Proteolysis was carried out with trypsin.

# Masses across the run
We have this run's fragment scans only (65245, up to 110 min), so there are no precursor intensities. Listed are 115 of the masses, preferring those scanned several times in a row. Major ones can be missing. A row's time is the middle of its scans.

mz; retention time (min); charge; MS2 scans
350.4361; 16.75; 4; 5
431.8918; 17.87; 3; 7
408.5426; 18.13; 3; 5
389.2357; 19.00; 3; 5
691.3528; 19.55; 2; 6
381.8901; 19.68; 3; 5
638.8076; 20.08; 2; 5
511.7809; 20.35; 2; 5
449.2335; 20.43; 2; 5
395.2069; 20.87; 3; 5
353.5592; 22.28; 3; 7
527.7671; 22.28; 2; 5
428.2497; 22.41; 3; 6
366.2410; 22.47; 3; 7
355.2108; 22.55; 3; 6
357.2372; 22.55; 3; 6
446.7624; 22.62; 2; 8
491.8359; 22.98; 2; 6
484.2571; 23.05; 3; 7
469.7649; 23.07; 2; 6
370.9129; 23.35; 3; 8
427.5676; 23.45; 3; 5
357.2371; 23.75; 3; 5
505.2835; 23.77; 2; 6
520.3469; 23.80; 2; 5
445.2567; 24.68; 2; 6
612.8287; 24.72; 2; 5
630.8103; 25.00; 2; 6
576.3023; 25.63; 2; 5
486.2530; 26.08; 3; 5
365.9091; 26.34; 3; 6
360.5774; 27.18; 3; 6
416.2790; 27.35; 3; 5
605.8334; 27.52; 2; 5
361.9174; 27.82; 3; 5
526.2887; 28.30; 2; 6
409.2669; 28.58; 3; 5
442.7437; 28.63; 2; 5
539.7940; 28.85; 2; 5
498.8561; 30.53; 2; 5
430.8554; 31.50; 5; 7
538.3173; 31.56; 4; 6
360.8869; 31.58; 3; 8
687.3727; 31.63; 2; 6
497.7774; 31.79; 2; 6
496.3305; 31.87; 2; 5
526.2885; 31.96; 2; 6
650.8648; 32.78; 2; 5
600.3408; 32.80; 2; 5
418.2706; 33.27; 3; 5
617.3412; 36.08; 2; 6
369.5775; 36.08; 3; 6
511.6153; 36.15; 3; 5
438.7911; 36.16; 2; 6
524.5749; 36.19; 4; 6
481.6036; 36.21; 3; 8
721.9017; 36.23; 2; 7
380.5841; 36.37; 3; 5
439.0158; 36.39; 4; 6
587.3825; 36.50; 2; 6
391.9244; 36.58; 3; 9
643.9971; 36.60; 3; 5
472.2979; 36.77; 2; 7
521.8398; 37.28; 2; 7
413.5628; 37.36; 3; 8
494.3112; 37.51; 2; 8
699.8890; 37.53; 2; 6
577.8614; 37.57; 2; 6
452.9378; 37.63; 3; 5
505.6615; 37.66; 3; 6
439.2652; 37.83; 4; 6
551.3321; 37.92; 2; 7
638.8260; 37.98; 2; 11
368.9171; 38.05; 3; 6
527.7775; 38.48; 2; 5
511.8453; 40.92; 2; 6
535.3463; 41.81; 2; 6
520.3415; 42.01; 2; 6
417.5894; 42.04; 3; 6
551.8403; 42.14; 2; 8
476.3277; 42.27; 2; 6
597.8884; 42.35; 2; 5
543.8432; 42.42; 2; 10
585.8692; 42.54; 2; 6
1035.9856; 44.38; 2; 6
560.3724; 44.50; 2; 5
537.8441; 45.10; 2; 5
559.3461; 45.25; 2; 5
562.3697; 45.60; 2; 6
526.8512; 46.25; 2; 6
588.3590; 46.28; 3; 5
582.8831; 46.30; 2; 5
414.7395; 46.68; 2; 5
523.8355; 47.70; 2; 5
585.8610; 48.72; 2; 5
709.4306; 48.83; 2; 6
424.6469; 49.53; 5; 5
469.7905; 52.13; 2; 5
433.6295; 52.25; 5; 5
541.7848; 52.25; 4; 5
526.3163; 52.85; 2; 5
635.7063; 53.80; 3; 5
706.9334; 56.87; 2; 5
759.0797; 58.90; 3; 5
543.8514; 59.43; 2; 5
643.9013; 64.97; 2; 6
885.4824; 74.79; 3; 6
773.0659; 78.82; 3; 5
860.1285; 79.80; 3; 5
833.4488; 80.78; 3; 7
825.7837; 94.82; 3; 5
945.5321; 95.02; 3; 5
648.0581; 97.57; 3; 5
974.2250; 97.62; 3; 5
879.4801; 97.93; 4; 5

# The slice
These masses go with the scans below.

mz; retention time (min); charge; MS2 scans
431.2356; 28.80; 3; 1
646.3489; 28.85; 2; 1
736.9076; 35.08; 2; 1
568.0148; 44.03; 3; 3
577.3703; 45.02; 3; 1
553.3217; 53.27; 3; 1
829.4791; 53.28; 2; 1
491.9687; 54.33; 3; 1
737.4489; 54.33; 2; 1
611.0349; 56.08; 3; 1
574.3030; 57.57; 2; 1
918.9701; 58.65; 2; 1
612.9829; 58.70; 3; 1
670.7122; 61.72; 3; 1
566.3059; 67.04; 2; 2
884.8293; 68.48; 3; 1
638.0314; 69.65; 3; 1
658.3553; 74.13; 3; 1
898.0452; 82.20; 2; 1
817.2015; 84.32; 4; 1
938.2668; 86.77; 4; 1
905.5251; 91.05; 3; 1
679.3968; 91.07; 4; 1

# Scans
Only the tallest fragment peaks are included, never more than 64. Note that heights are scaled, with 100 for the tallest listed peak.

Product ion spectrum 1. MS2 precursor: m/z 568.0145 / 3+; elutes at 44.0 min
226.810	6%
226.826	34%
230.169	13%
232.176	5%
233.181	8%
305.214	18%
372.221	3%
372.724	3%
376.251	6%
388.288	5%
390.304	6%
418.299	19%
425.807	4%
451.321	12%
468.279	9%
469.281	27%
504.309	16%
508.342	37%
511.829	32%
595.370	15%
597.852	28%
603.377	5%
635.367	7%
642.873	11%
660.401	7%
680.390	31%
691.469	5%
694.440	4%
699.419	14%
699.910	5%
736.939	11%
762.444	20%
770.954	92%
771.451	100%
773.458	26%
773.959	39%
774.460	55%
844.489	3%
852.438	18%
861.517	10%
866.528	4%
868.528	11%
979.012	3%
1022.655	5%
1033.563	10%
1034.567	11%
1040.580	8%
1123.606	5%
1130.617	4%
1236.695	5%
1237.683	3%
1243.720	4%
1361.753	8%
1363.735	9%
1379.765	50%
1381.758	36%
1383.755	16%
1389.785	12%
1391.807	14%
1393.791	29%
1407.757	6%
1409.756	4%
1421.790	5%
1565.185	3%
Putative peptide: [+304.2071]-LK[+304.2071]GDGN[+0.9840]GK[+304.2071] - 0.95
Ions assigned: 305.214 tag ion, 390.304 a1, 418.299 b1, 425.807 b2++, 451.321 y1, 508.342 y2, 511.829 b4++, 597.852 b6++, 642.873 y7++, 680.390 y4, 852.438 y6, 1022.655 b4

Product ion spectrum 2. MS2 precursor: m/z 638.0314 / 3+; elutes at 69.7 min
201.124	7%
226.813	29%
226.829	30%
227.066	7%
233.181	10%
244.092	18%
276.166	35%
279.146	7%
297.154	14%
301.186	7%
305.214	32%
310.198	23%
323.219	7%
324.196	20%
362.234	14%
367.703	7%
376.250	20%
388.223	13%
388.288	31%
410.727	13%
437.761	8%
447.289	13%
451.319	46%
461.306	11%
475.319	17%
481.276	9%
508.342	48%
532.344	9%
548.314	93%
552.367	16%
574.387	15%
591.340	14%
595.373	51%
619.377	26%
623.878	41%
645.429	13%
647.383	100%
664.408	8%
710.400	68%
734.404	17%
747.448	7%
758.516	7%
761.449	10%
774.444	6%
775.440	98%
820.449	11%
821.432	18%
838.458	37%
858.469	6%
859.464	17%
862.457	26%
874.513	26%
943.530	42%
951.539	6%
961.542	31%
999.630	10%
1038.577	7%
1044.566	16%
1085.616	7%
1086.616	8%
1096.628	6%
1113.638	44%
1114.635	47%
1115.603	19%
Putative peptide: [+304.2071]-GWVQVSIQDSGK[+304.2071] - 0.99
Ions assigned: 201.124 int. SI, 244.092 int. QD, 305.214 tag ion, 362.234 b1, 410.727 y5-H2O++, 451.319 y1, 508.342 y2, 548.314 b2, 595.373 y3, 647.383 b3, 710.400 y4, 747.448 a4, 775.440 b4, 820.449 y5-H2O, 821.432 y5-NH3, 838.458 y5, 874.513 b5, 943.530 b6-H2O, 951.539 y6, 961.542 b6, 1038.577 y7

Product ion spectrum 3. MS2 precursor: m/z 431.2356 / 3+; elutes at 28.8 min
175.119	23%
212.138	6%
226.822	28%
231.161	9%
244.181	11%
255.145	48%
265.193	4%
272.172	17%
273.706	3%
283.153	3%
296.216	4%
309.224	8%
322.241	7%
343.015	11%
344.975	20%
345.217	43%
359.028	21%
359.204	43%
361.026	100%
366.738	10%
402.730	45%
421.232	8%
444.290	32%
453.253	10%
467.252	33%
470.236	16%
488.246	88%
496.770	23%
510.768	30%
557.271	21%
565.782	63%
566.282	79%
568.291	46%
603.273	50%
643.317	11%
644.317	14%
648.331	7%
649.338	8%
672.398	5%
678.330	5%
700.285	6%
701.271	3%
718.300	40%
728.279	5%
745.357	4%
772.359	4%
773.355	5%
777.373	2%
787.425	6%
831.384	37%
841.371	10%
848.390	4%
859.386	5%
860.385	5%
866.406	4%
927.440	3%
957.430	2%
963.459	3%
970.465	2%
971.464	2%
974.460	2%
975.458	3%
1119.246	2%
Putative peptide: [+304.2071]-RIDDESPR - 0.99
Ions assigned: 175.119 y1, 231.161 b1++, 255.145 y2-NH3, 272.172 y2, 345.217 b3++, 359.204 y3, 402.730 b4++, 467.252 b5++, 470.236 y4-H2O, 488.246 y4, 510.768 b6++, 603.273 y5, 672.398 b3-NH3, 700.285 y6-H2O, 701.271 y6-NH3, 718.300 y6, 787.425 b4-NH3, 831.384 y7

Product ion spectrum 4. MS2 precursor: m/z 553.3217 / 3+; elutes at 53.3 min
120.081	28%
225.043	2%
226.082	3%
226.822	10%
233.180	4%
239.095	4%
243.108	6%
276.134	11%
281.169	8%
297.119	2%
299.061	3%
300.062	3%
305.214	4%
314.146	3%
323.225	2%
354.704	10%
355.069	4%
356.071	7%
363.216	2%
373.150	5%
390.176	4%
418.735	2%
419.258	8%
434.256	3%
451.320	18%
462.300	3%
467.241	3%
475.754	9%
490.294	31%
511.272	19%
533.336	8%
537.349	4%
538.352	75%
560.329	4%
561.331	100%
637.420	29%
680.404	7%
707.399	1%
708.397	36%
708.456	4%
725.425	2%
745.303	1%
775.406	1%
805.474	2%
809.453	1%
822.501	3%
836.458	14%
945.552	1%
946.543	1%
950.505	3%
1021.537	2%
Putative peptide: [+304.2071]-NAAFQNAVSK[+304.2071] - 0.99
Ions assigned: 120.081 F immonium, 243.108 int. QN, 276.134 int. FQ, 305.214 tag ion, 314.146 int. QNA, 390.176 int. FQN, 419.258 b1, 451.320 y1, 462.300 a2, 490.294 b2, 533.336 a3, 538.352 y2, 561.331 b3, 637.420 y3, 680.404 a4, 708.397 b4, 708.456 y4, 805.474 y5-NH3, 822.501 y5, 836.458 b5, 950.505 b6, 1021.537 b7

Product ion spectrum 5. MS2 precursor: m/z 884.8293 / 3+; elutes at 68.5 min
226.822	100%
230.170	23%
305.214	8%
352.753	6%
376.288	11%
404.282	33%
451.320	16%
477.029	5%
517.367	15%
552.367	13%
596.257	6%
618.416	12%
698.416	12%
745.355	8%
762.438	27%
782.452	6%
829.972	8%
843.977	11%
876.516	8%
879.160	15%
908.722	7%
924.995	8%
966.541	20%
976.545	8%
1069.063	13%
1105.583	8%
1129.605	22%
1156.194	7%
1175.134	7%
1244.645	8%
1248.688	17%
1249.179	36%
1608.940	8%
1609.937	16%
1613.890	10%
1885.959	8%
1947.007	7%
Putative peptide: [+304.2071]-VITWGDK[+304.2071]DYPSTETK[+304.2071] - 0.99
Ions assigned: 305.214 tag ion, 376.288 a1, 404.282 b1, 451.320 y1, 517.367 b2, 552.367 y2, 618.416 b3, 762.438 b8++, 782.452 y4, 829.972 y9-H2O++, 843.977 b9++, 879.160 precursor-NH3+++, 924.995 y11++, 966.541 y6, 976.545 b6, 1129.605 y7

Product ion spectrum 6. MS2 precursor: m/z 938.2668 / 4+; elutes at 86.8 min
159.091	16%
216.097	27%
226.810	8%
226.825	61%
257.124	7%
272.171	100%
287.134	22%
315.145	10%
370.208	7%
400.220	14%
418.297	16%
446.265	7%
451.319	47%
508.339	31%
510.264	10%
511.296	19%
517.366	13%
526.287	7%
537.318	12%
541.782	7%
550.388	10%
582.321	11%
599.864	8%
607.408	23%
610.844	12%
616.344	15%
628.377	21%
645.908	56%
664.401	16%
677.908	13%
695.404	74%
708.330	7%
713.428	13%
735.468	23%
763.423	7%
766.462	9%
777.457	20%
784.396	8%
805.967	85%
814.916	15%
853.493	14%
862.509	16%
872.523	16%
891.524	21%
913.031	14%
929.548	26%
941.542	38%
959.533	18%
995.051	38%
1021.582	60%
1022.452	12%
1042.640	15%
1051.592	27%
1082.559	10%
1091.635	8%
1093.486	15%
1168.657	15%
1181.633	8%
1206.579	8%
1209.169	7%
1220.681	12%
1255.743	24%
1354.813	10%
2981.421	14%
Putative peptide: NTAIGAGAGALGGAVLTDGSTLGTLGGAAVGGVIGHQVGK[+304.2071] - 0.99
Ions assigned: 216.097 b2, 257.124 int. GAGA, 287.134 b3, 400.220 b4, 451.319 y1, 508.339 y2, 510.264 b6-H2O, 599.864 y9++, 607.408 y3, 628.377 y10++, 677.908 y11++, 713.428 y12++, 735.468 y4, 777.457 y14++, 784.396 b10, 805.967 y15++, 862.509 y16++, 872.523 y5, 913.031 y17++, 929.548 y6, 941.542 y18++, 1042.640 y7, 1082.559 b14, 1181.633 b15, 1255.743 y10, 1354.813 y11

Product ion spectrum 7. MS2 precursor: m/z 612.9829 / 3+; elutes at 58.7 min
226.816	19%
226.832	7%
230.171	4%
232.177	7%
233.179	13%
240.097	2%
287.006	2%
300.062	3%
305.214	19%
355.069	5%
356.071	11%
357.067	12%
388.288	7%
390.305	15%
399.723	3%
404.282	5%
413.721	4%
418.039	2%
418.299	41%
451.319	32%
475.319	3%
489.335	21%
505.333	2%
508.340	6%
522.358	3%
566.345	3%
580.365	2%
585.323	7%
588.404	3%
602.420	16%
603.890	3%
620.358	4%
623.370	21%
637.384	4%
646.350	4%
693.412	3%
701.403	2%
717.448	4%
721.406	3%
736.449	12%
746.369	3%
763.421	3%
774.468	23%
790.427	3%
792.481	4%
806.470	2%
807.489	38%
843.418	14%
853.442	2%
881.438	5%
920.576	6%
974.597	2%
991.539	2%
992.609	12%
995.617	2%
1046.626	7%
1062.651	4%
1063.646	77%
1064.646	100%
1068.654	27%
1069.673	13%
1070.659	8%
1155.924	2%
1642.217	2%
Putative peptide: [+304.2071]-VTDTC[+57.0215]IPEEEAIR - 0.90
Ions assigned: 305.214 tag ion, 404.282 b1, 505.333 b2, 620.358 b3, 693.412 a4, 721.406 b4, 746.369 y6, 843.418 y7, 853.442 a5, 881.438 b5

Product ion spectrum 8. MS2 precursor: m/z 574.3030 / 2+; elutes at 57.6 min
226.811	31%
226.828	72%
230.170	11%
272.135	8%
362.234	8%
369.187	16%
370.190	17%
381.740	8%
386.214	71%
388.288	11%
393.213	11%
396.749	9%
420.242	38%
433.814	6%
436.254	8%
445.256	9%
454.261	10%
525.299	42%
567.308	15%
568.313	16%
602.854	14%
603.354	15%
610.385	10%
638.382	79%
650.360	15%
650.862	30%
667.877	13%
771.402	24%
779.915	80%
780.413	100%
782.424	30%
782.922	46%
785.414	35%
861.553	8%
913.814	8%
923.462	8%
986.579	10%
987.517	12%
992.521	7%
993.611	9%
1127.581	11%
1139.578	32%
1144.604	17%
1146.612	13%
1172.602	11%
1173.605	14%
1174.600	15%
Putative peptide: [+304.2071]-GYLM[+15.9949]VSAS - 0.95
Ions assigned: 362.234 b1, 525.299 b2, 610.385 a3, 638.382 b3, 785.414 b4

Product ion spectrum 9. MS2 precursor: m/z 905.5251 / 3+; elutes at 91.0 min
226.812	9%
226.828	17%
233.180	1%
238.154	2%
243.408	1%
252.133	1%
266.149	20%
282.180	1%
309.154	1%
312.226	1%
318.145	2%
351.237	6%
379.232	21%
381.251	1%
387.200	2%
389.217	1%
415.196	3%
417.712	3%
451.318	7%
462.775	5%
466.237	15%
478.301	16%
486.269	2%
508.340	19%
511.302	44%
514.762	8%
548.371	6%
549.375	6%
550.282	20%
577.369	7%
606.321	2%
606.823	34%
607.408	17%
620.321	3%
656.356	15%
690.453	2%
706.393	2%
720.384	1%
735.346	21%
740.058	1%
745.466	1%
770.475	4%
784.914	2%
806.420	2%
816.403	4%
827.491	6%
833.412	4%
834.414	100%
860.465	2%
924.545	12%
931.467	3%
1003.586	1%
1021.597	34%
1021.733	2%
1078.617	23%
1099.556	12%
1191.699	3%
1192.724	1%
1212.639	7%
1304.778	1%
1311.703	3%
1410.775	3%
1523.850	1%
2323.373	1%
Putative peptide: [+304.2071]-EADDVPPAIVVLIGPPGYVGK[+304.2071] - 0.99
Ions assigned: 252.133 int. GPP, 266.149 int. PPA, 282.180 int. PAI, 309.154 int. GPPG, 312.226 int. IVV, 318.145 int. PGY, 379.232 int. PPAI, 381.251 int. PAIV, 415.196 int. PPGY, 451.318 y1, 462.775 y6++, 478.301 int. PPAIV, 508.340 y2, 511.302 y7++, 577.369 int. PPAIVV, 607.408 y3, 620.321 b3, 735.346 b4, 770.475 y4, 806.420 a5, 816.403 b5-H2O, 827.491 y5, 834.414 b5, 924.545 y6, 931.467 b6, 1021.597 y7, 1078.617 y8, 1099.556 b8, 1191.699 y9, 1212.639 b9, 1304.778 y10, 1311.703 b10, 1410.775 b11, 1523.850 b12

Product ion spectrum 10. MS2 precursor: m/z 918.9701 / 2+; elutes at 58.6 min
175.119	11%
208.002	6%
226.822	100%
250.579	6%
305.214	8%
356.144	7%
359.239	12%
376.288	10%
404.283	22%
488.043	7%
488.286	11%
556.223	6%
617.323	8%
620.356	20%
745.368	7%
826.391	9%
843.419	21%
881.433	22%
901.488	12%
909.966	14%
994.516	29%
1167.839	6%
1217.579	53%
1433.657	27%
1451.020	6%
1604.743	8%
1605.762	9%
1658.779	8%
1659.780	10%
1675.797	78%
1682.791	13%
The same neutral mass as scan 7, in a different charge state and at about the same time. Shared peaks include scan 7's b1, b3, b5 and y7.
Putative peptide: [+304.2071]-VTDTC[+57.0215]IPEEEAIR - 0.99
Ions assigned: 175.119 y1, 305.214 tag ion, 356.144 int. PEE, 359.239 y3, 376.288 a1, 404.283 b1, 488.286 y4, 556.223 int. PEEEA, 617.323 y5, 620.356 b3, 826.391 y7-NH3, 843.419 y7, 881.433 b5, 909.966 precursor-H2O++, 994.516 b6, 1217.579 y10, 1433.657 y12

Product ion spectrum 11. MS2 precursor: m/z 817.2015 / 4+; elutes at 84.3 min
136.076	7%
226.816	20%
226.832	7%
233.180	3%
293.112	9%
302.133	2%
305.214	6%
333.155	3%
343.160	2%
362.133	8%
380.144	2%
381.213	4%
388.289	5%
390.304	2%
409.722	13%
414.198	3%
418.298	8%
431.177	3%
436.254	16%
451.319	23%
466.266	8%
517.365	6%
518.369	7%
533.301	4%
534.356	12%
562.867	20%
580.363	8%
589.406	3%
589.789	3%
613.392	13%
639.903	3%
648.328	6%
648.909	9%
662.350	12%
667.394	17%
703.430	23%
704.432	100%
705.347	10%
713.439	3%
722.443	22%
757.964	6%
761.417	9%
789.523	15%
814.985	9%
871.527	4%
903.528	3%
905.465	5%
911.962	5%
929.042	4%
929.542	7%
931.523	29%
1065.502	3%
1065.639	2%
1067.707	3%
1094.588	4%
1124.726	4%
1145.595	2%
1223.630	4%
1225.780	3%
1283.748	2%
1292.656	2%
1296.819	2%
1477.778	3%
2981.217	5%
Putative peptide: [+304.2071]-MPEVGIYESVDINAFATGPSK[+304.2071]K[+304.2071] - 0.99
Ions assigned: 136.076 Y immonium, 302.133 int. SVD, 305.214 tag ion, 333.155 int. NAF, 343.160 int. DIN, 362.133 int. YES-H2O, 380.144 int. YES, 414.198 int. DINA, 431.177 int. ESVD, 436.254 b1, 451.319 y1, 534.356 y4++, 562.867 y5++, 613.392 y6++, 639.903 y7-H2O++, 648.909 y7++, 662.350 b3, 713.439 y8-H2O++, 722.443 y8++, 757.964 y9++, 761.417 b4, 814.985 y10++, 871.527 y11++, 903.528 a6, 929.042 y12++, 929.542 y12++ M+1, 931.523 b6, 1067.707 y4, 1094.588 b7, 1124.726 y5, 1223.630 b8, 1225.780 y6, 1292.656 b9-H2O, 1296.819 y7

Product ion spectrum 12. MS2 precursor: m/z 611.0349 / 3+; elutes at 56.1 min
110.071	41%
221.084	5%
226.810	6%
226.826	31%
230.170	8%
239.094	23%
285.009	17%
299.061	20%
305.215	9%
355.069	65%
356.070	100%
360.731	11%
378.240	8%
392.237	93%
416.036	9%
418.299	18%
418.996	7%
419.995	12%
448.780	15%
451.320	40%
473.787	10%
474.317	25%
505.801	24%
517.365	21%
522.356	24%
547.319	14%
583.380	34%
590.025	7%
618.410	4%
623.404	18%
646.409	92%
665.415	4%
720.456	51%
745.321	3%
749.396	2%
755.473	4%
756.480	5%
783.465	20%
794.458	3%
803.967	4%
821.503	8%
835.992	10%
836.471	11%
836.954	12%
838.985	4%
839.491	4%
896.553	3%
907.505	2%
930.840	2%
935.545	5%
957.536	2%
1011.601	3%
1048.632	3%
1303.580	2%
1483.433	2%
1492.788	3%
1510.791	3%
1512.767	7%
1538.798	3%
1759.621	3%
Putative peptide: [+304.2071]-LVEHLNTPTAK[+304.2071] - 0.99
Ions assigned: 110.071 H immonium, 305.215 tag ion, 360.731 y4++, 392.237 b4++, 418.299 b1, 448.780 b5++, 451.320 y1, 505.801 b6++, 517.365 b2, 522.356 y2, 547.319 b7-H2O++, 618.410 a3, 623.404 y3, 646.409 b3, 720.456 y4, 755.473 a4, 783.465 b4, 821.503 y5, 896.553 b5, 935.545 y6, 1048.632 y7

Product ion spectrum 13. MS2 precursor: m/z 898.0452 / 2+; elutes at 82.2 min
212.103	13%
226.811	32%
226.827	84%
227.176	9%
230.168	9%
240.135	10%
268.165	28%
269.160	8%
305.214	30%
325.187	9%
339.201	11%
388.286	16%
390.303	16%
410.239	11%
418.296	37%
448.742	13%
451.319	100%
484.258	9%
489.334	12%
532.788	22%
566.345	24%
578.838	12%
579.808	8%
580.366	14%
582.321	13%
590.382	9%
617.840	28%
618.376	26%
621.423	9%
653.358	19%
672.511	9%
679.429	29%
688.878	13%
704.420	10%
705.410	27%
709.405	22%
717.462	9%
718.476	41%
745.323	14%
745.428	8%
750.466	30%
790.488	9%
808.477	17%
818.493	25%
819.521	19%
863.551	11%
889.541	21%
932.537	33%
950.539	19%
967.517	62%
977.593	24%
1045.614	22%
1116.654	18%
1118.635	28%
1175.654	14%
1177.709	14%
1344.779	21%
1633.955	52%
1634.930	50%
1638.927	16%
Putative peptide: [+304.2071]-IAESINIALDK[+304.2071] - 0.99
Ions assigned: 305.214 tag ion, 390.303 a1, 418.296 b1, 451.319 y1, 489.334 b2, 566.345 y2, 590.382 a3, 618.376 b3, 679.429 y3, 705.410 b4, 750.466 y4, 818.493 b5, 863.551 y5, 932.537 b6, 977.593 y6, 1045.614 b7, 1116.654 b8, 1177.709 y8, 1344.779 b10

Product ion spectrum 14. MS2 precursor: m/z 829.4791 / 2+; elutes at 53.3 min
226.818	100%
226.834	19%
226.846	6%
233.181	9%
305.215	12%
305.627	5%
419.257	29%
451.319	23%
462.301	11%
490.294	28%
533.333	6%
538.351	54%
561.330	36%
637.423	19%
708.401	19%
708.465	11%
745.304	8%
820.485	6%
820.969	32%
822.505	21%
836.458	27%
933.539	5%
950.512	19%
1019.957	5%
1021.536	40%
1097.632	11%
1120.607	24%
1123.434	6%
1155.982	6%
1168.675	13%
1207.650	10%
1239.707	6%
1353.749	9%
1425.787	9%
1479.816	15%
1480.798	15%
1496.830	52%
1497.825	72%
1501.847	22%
The same neutral mass as scan 4, at another charge and at about the same time. Recurring here: that scan's b5, b6, b7, y1, y2, y3, y4 and y5.
Putative peptide: [+304.2071]-NAAFQNAVSK[+304.2071] - 0.99
Ions assigned: 305.215 tag ion, 419.257 b1, 451.319 y1, 462.301 a2, 490.294 b2, 533.333 a3, 538.351 y2, 561.330 b3, 637.423 y3, 708.401 b4, 708.465 y4, 820.485 precursor-H2O++, 820.969 precursor-NH3++, 822.505 y5, 836.458 b5, 933.539 y6-NH3, 950.512 b6, 1021.536 b7, 1097.632 y7, 1120.607 b8, 1168.675 y8, 1207.650 b9, 1239.707 y9

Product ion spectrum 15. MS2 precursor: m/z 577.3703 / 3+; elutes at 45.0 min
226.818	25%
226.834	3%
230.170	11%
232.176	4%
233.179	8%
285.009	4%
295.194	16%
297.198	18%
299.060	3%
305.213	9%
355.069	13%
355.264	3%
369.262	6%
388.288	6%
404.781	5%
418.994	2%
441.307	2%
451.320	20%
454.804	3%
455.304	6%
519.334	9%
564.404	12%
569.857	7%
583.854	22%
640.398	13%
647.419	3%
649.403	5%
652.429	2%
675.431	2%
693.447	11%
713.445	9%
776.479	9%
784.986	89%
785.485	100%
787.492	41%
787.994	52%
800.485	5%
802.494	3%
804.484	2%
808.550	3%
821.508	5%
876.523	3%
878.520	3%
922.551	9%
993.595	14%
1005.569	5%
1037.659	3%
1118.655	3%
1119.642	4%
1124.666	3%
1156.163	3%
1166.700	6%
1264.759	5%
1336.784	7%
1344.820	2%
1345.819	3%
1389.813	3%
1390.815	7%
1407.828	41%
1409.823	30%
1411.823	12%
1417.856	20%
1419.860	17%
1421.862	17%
Putative peptide: [+304.2071]-K[+304.2071]ATQELK[+304.2071] - 0.99
Ions assigned: 305.213 tag ion, 369.262 b1++, 404.781 b2++, 451.320 y1, 455.304 b3++, 519.334 b4++, 564.404 y2, 583.854 b5++, 640.398 b6++, 675.431 y3-H2O, 693.447 y3, 804.484 y4-NH3, 808.550 b2, 821.508 y4, 922.551 y5, 993.595 y6, 1037.659 b4, 1166.700 b5

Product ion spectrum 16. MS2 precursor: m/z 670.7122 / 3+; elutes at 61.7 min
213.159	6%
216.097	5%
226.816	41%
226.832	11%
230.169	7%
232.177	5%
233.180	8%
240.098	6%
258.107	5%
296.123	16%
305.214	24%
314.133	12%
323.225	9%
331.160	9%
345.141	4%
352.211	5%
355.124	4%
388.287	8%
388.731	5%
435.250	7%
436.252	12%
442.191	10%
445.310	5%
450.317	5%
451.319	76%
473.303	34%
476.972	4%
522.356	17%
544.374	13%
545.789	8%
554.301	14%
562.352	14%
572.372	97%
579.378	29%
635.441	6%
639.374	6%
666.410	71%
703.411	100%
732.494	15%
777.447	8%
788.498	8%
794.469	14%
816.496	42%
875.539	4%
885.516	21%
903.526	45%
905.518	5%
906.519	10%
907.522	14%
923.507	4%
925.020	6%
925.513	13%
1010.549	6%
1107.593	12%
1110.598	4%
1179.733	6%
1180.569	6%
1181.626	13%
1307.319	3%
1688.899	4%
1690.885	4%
Putative peptide: [+304.2071]-PAVMLSPSEQSQK[+304.2071] - 0.99
Ions assigned: 216.097 int. QS, 240.098 int. EQ-H2O, 258.107 int. EQ, 296.123 int. PSE-H2O, 305.214 tag ion, 314.133 int. PSE, 345.141 int. SEQ, 388.731 y4-H2O++, 442.191 int. PSEQ, 445.310 a2, 451.319 y1, 473.303 b2, 544.374 a3, 545.789 y7-NH3++, 554.301 y7++, 562.352 y2-NH3, 572.372 b3, 579.378 y2, 666.410 y3, 703.411 b4, 777.447 y4-NH3, 788.498 a5, 794.469 y4, 816.496 b5, 875.539 a6, 885.516 b6-H2O, 903.526 b6, 923.507 y5, 1010.549 y6, 1107.593 y7

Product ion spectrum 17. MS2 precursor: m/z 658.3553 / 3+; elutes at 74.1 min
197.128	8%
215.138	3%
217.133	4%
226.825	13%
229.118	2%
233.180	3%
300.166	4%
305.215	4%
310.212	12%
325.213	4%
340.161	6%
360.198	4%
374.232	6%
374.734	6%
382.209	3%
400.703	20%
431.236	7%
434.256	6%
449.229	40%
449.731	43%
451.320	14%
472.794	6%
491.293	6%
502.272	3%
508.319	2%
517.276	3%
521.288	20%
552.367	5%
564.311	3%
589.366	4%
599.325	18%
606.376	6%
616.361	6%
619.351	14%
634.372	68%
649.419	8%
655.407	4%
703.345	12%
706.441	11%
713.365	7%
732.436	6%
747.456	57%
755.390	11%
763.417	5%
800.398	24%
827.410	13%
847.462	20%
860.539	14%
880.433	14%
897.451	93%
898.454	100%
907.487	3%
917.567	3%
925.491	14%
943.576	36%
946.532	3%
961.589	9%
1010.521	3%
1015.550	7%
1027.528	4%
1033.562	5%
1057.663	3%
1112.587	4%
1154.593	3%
Putative peptide: [+304.2071]-WQLDVSINNPAANAR - 0.90
Ions assigned: 300.166 y6++, 305.215 tag ion, 360.198 y3, 431.236 y4, 491.293 b1, 502.272 y5, 599.325 y6, 619.351 b2, 713.365 y7, 732.436 b3, 827.410 y8, 847.462 b4, 946.532 b5, 1015.550 b6-H2O, 1027.528 y10, 1033.562 b6
Likely co-fragmented peptide: [+304.2071]-ESILLTIPPGSQAGQR (3+), giving 521.288 b2, 634.372 b3, 703.345 y7, 747.456 b4, 800.398 y8, 860.539 b5, 897.451 y9, 961.589 b6

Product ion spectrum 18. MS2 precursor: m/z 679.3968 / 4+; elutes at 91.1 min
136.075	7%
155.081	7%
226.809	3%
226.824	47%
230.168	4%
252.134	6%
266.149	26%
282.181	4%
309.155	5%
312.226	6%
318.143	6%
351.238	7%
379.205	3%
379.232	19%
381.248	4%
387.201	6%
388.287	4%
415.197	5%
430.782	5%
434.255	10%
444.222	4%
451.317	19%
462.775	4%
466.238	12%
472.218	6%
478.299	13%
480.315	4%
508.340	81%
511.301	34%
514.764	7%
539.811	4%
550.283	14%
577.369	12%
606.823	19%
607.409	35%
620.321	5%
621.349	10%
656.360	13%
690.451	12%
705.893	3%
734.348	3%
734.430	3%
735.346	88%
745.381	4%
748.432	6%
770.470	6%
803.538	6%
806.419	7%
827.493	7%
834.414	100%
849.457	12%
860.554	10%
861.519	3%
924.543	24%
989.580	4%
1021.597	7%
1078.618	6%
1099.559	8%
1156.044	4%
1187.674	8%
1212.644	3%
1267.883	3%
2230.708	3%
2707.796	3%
The same neutral mass as scan 9, at another charge and at about the same time. Recurring here: that scan's y3, y4, y5, y6, y6++, y7, y7++ and y8.
Putative peptide: [+304.2071]-EADDVPPAIVVLIGPPGYVGK[+304.2071] - 0.99
Ions assigned: 136.075 Y immonium, 155.081 int. GP, 252.134 int. GPP, 266.149 int. PPA, 282.181 int. PAI, 309.155 int. GPPG, 312.226 int. IVV, 318.143 int. PGY, 379.232 int. PPAI, 381.248 int. PAIV, 415.197 int. PPGY, 434.255 b1, 451.317 y1, 462.775 y6++, 478.299 int. PPAIV, 480.315 int. PAIVV, 508.340 y2, 511.301 y7++, 539.811 y8++, 577.369 int. PPAIVV, 607.409 y3, 620.321 b3, 735.346 b4, 770.470 y4, 806.419 a5, 827.493 y5, 834.414 b5, 924.543 y6, 1021.597 y7, 1078.618 y8, 1099.559 b8, 1212.644 b9

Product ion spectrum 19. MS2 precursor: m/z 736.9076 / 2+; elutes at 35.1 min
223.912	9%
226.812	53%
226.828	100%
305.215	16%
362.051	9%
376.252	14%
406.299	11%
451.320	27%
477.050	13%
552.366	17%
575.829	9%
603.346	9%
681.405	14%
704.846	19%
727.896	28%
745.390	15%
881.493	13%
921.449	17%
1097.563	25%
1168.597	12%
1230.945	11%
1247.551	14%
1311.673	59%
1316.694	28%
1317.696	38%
Putative peptide: [+304.2071]-ASEAEETK[+304.2071] - 0.99
Ions assigned: 305.215 tag ion, 376.252 b1, 451.320 y1, 552.366 y2, 681.405 y3, 727.896 precursor-H2O++, 881.493 y5, 921.449 b6, 1097.563 y7

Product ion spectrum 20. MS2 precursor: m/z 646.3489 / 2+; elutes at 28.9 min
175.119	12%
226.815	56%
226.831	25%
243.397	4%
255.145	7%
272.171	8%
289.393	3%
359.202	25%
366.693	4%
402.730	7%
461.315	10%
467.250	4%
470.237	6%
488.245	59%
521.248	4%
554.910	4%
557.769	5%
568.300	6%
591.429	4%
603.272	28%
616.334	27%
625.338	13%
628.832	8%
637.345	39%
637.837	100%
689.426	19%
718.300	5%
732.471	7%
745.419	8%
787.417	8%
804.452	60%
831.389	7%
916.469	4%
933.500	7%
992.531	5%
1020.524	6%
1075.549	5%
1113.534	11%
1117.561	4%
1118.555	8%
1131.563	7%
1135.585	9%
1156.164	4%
Same neutral mass as scan 3, at another charge and at about the same time. The peaks in common include that scan's b5++, y1, y2, y3, y4, y5, y6 and y7.
Putative peptide: [+304.2071]-RIDDESPR - 0.99
Ions assigned: 175.119 y1, 255.145 y2-NH3, 272.171 y2, 359.202 y3, 402.730 b4++, 461.315 b1, 467.250 b5++, 470.237 y4-H2O, 488.245 y4, 603.272 y5, 637.345 precursor-H2O++, 637.837 precursor-NH3++, 689.426 b3, 718.300 y6, 804.452 b4, 831.389 y7, 916.469 b5-NH3, 933.500 b5, 992.531 a6, 1020.524 b6

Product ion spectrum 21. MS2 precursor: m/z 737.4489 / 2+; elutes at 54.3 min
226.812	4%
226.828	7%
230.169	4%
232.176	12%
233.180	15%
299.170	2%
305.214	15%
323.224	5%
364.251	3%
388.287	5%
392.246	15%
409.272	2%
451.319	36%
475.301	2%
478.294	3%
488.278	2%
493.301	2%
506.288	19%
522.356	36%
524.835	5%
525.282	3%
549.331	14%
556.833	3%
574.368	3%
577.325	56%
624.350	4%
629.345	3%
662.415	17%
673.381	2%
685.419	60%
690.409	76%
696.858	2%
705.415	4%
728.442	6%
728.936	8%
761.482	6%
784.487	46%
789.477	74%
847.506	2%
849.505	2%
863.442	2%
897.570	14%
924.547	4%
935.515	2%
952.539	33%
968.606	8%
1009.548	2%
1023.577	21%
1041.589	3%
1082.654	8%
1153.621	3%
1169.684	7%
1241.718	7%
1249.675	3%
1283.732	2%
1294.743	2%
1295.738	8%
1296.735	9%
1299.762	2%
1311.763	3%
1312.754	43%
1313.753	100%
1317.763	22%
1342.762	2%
Putative peptide: [+304.2071]-SNAIVYAK[+304.2071] - 0.99
Ions assigned: 299.170 int. NAI, 305.214 tag ion, 364.251 a1, 392.246 b1, 451.319 y1, 478.294 a2, 488.278 b2-H2O, 506.288 b2, 522.356 y2, 549.331 a3, 577.325 b3, 662.415 a4, 673.381 b4-NH3, 685.419 y3, 690.409 b4, 728.442 precursor-H2O++, 728.936 precursor-NH3++, 761.482 a5, 784.487 y4, 789.477 b5, 897.570 y5, 924.547 a6, 935.515 b6-NH3, 952.539 b6, 968.606 y6, 1023.577 b7, 1082.654 y7

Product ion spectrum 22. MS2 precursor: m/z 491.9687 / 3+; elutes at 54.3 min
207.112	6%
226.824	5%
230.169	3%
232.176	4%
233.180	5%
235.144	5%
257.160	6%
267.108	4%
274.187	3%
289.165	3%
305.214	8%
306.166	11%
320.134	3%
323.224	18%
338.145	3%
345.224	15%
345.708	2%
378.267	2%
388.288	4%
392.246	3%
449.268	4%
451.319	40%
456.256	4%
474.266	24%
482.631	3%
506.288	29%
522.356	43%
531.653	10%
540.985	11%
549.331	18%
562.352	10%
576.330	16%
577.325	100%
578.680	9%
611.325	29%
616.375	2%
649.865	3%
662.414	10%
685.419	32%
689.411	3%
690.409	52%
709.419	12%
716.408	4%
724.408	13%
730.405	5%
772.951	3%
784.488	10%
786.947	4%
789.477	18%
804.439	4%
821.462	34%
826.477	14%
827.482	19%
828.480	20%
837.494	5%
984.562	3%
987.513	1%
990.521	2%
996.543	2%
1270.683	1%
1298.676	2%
Same neutral mass as scan 21, at another charge and at about the same time. Recurring here: that scan's b2, b3, b4, b5, y1, y2, y3 and y4.
Putative peptide: [+304.2071]-SNAIVYAK[+304.2071] - 0.99
Ions assigned: 305.214 tag ion, 392.246 b1, 451.319 y1, 506.288 b2, 522.356 y2, 549.331 a3, 577.325 b3, 662.414 a4, 685.419 y3, 690.409 b4, 784.488 y4, 789.477 b5

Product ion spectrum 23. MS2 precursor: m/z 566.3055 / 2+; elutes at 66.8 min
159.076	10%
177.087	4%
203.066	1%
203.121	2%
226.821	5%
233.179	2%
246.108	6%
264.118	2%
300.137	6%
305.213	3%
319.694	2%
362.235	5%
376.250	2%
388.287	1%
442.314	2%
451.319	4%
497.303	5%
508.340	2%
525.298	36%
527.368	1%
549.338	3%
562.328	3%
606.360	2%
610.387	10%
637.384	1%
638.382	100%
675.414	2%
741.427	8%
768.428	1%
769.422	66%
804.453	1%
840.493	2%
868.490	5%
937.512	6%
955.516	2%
Compared with scan 8, this peptide measures about 15.99 Da lighter. Recurring here: scan 8's b1, b2 and b3. Shifted by that mass: that scan's b4 to 769.422.
Putative peptide: [+304.2071]-GYLMVSAS - 0.99
Ions assigned: 159.076 y2-H2O, 177.087 y2, 246.108 y3-H2O, 264.118 y3, 305.213 tag ion, 362.235 b1, 497.303 a2, 525.298 b2, 610.387 a3, 638.382 b3, 741.427 a4, 769.422 b4, 840.493 a5, 868.490 b5, 937.512 b6-H2O, 955.516 b6

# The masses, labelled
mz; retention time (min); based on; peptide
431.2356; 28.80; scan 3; [+304.2071]-RIDDESPR
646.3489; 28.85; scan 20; [+304.2071]-RIDDESPR
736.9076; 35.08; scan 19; [+304.2071]-ASEAEETK[+304.2071]
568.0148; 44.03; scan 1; [+304.2071]-LK[+304.2071]GDGN[+0.9840]GK[+304.2071]
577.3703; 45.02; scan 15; [+304.2071]-K[+304.2071]ATQELK[+304.2071]
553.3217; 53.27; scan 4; [+304.2071]-NAAFQNAVSK[+304.2071]
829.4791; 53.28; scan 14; [+304.2071]-NAAFQNAVSK[+304.2071]
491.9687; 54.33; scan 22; [+304.2071]-SNAIVYAK[+304.2071]
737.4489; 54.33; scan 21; [+304.2071]-SNAIVYAK[+304.2071]
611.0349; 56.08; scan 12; [+304.2071]-LVEHLNTPTAK[+304.2071]
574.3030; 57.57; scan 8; [+304.2071]-GYLM[+15.9949]VSAS
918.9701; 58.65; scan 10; [+304.2071]-VTDTC[+57.0215]IPEEEAIR
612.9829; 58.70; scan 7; [+304.2071]-VTDTC[+57.0215]IPEEEAIR
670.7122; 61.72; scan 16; [+304.2071]-PAVMLSPSEQSQK[+304.2071]
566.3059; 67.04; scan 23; [+304.2071]-GYLMVSAS
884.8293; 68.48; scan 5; [+304.2071]-VITWGDK[+304.2071]DYPSTETK[+304.2071]
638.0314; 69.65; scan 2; [+304.2071]-GWVQVSIQDSGK[+304.2071]
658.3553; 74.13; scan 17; [+304.2071]-WQLDVSINNPAANAR
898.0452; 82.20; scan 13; [+304.2071]-IAESINIALDK[+304.2071]
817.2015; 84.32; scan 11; [+304.2071]-MPEVGIYESVDINAFATGPSK[+304.2071]K[+304.2071]
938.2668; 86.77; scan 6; NTAIGAGAGALGGAVLTDGSTLGTLGGAAVGGVIGHQVGK[+304.2071]
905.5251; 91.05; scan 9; [+304.2071]-EADDVPPAIVVLIGPPGYVGK[+304.2071]
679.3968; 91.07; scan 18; [+304.2071]-EADDVPPAIVVLIGPPGYVGK[+304.2071]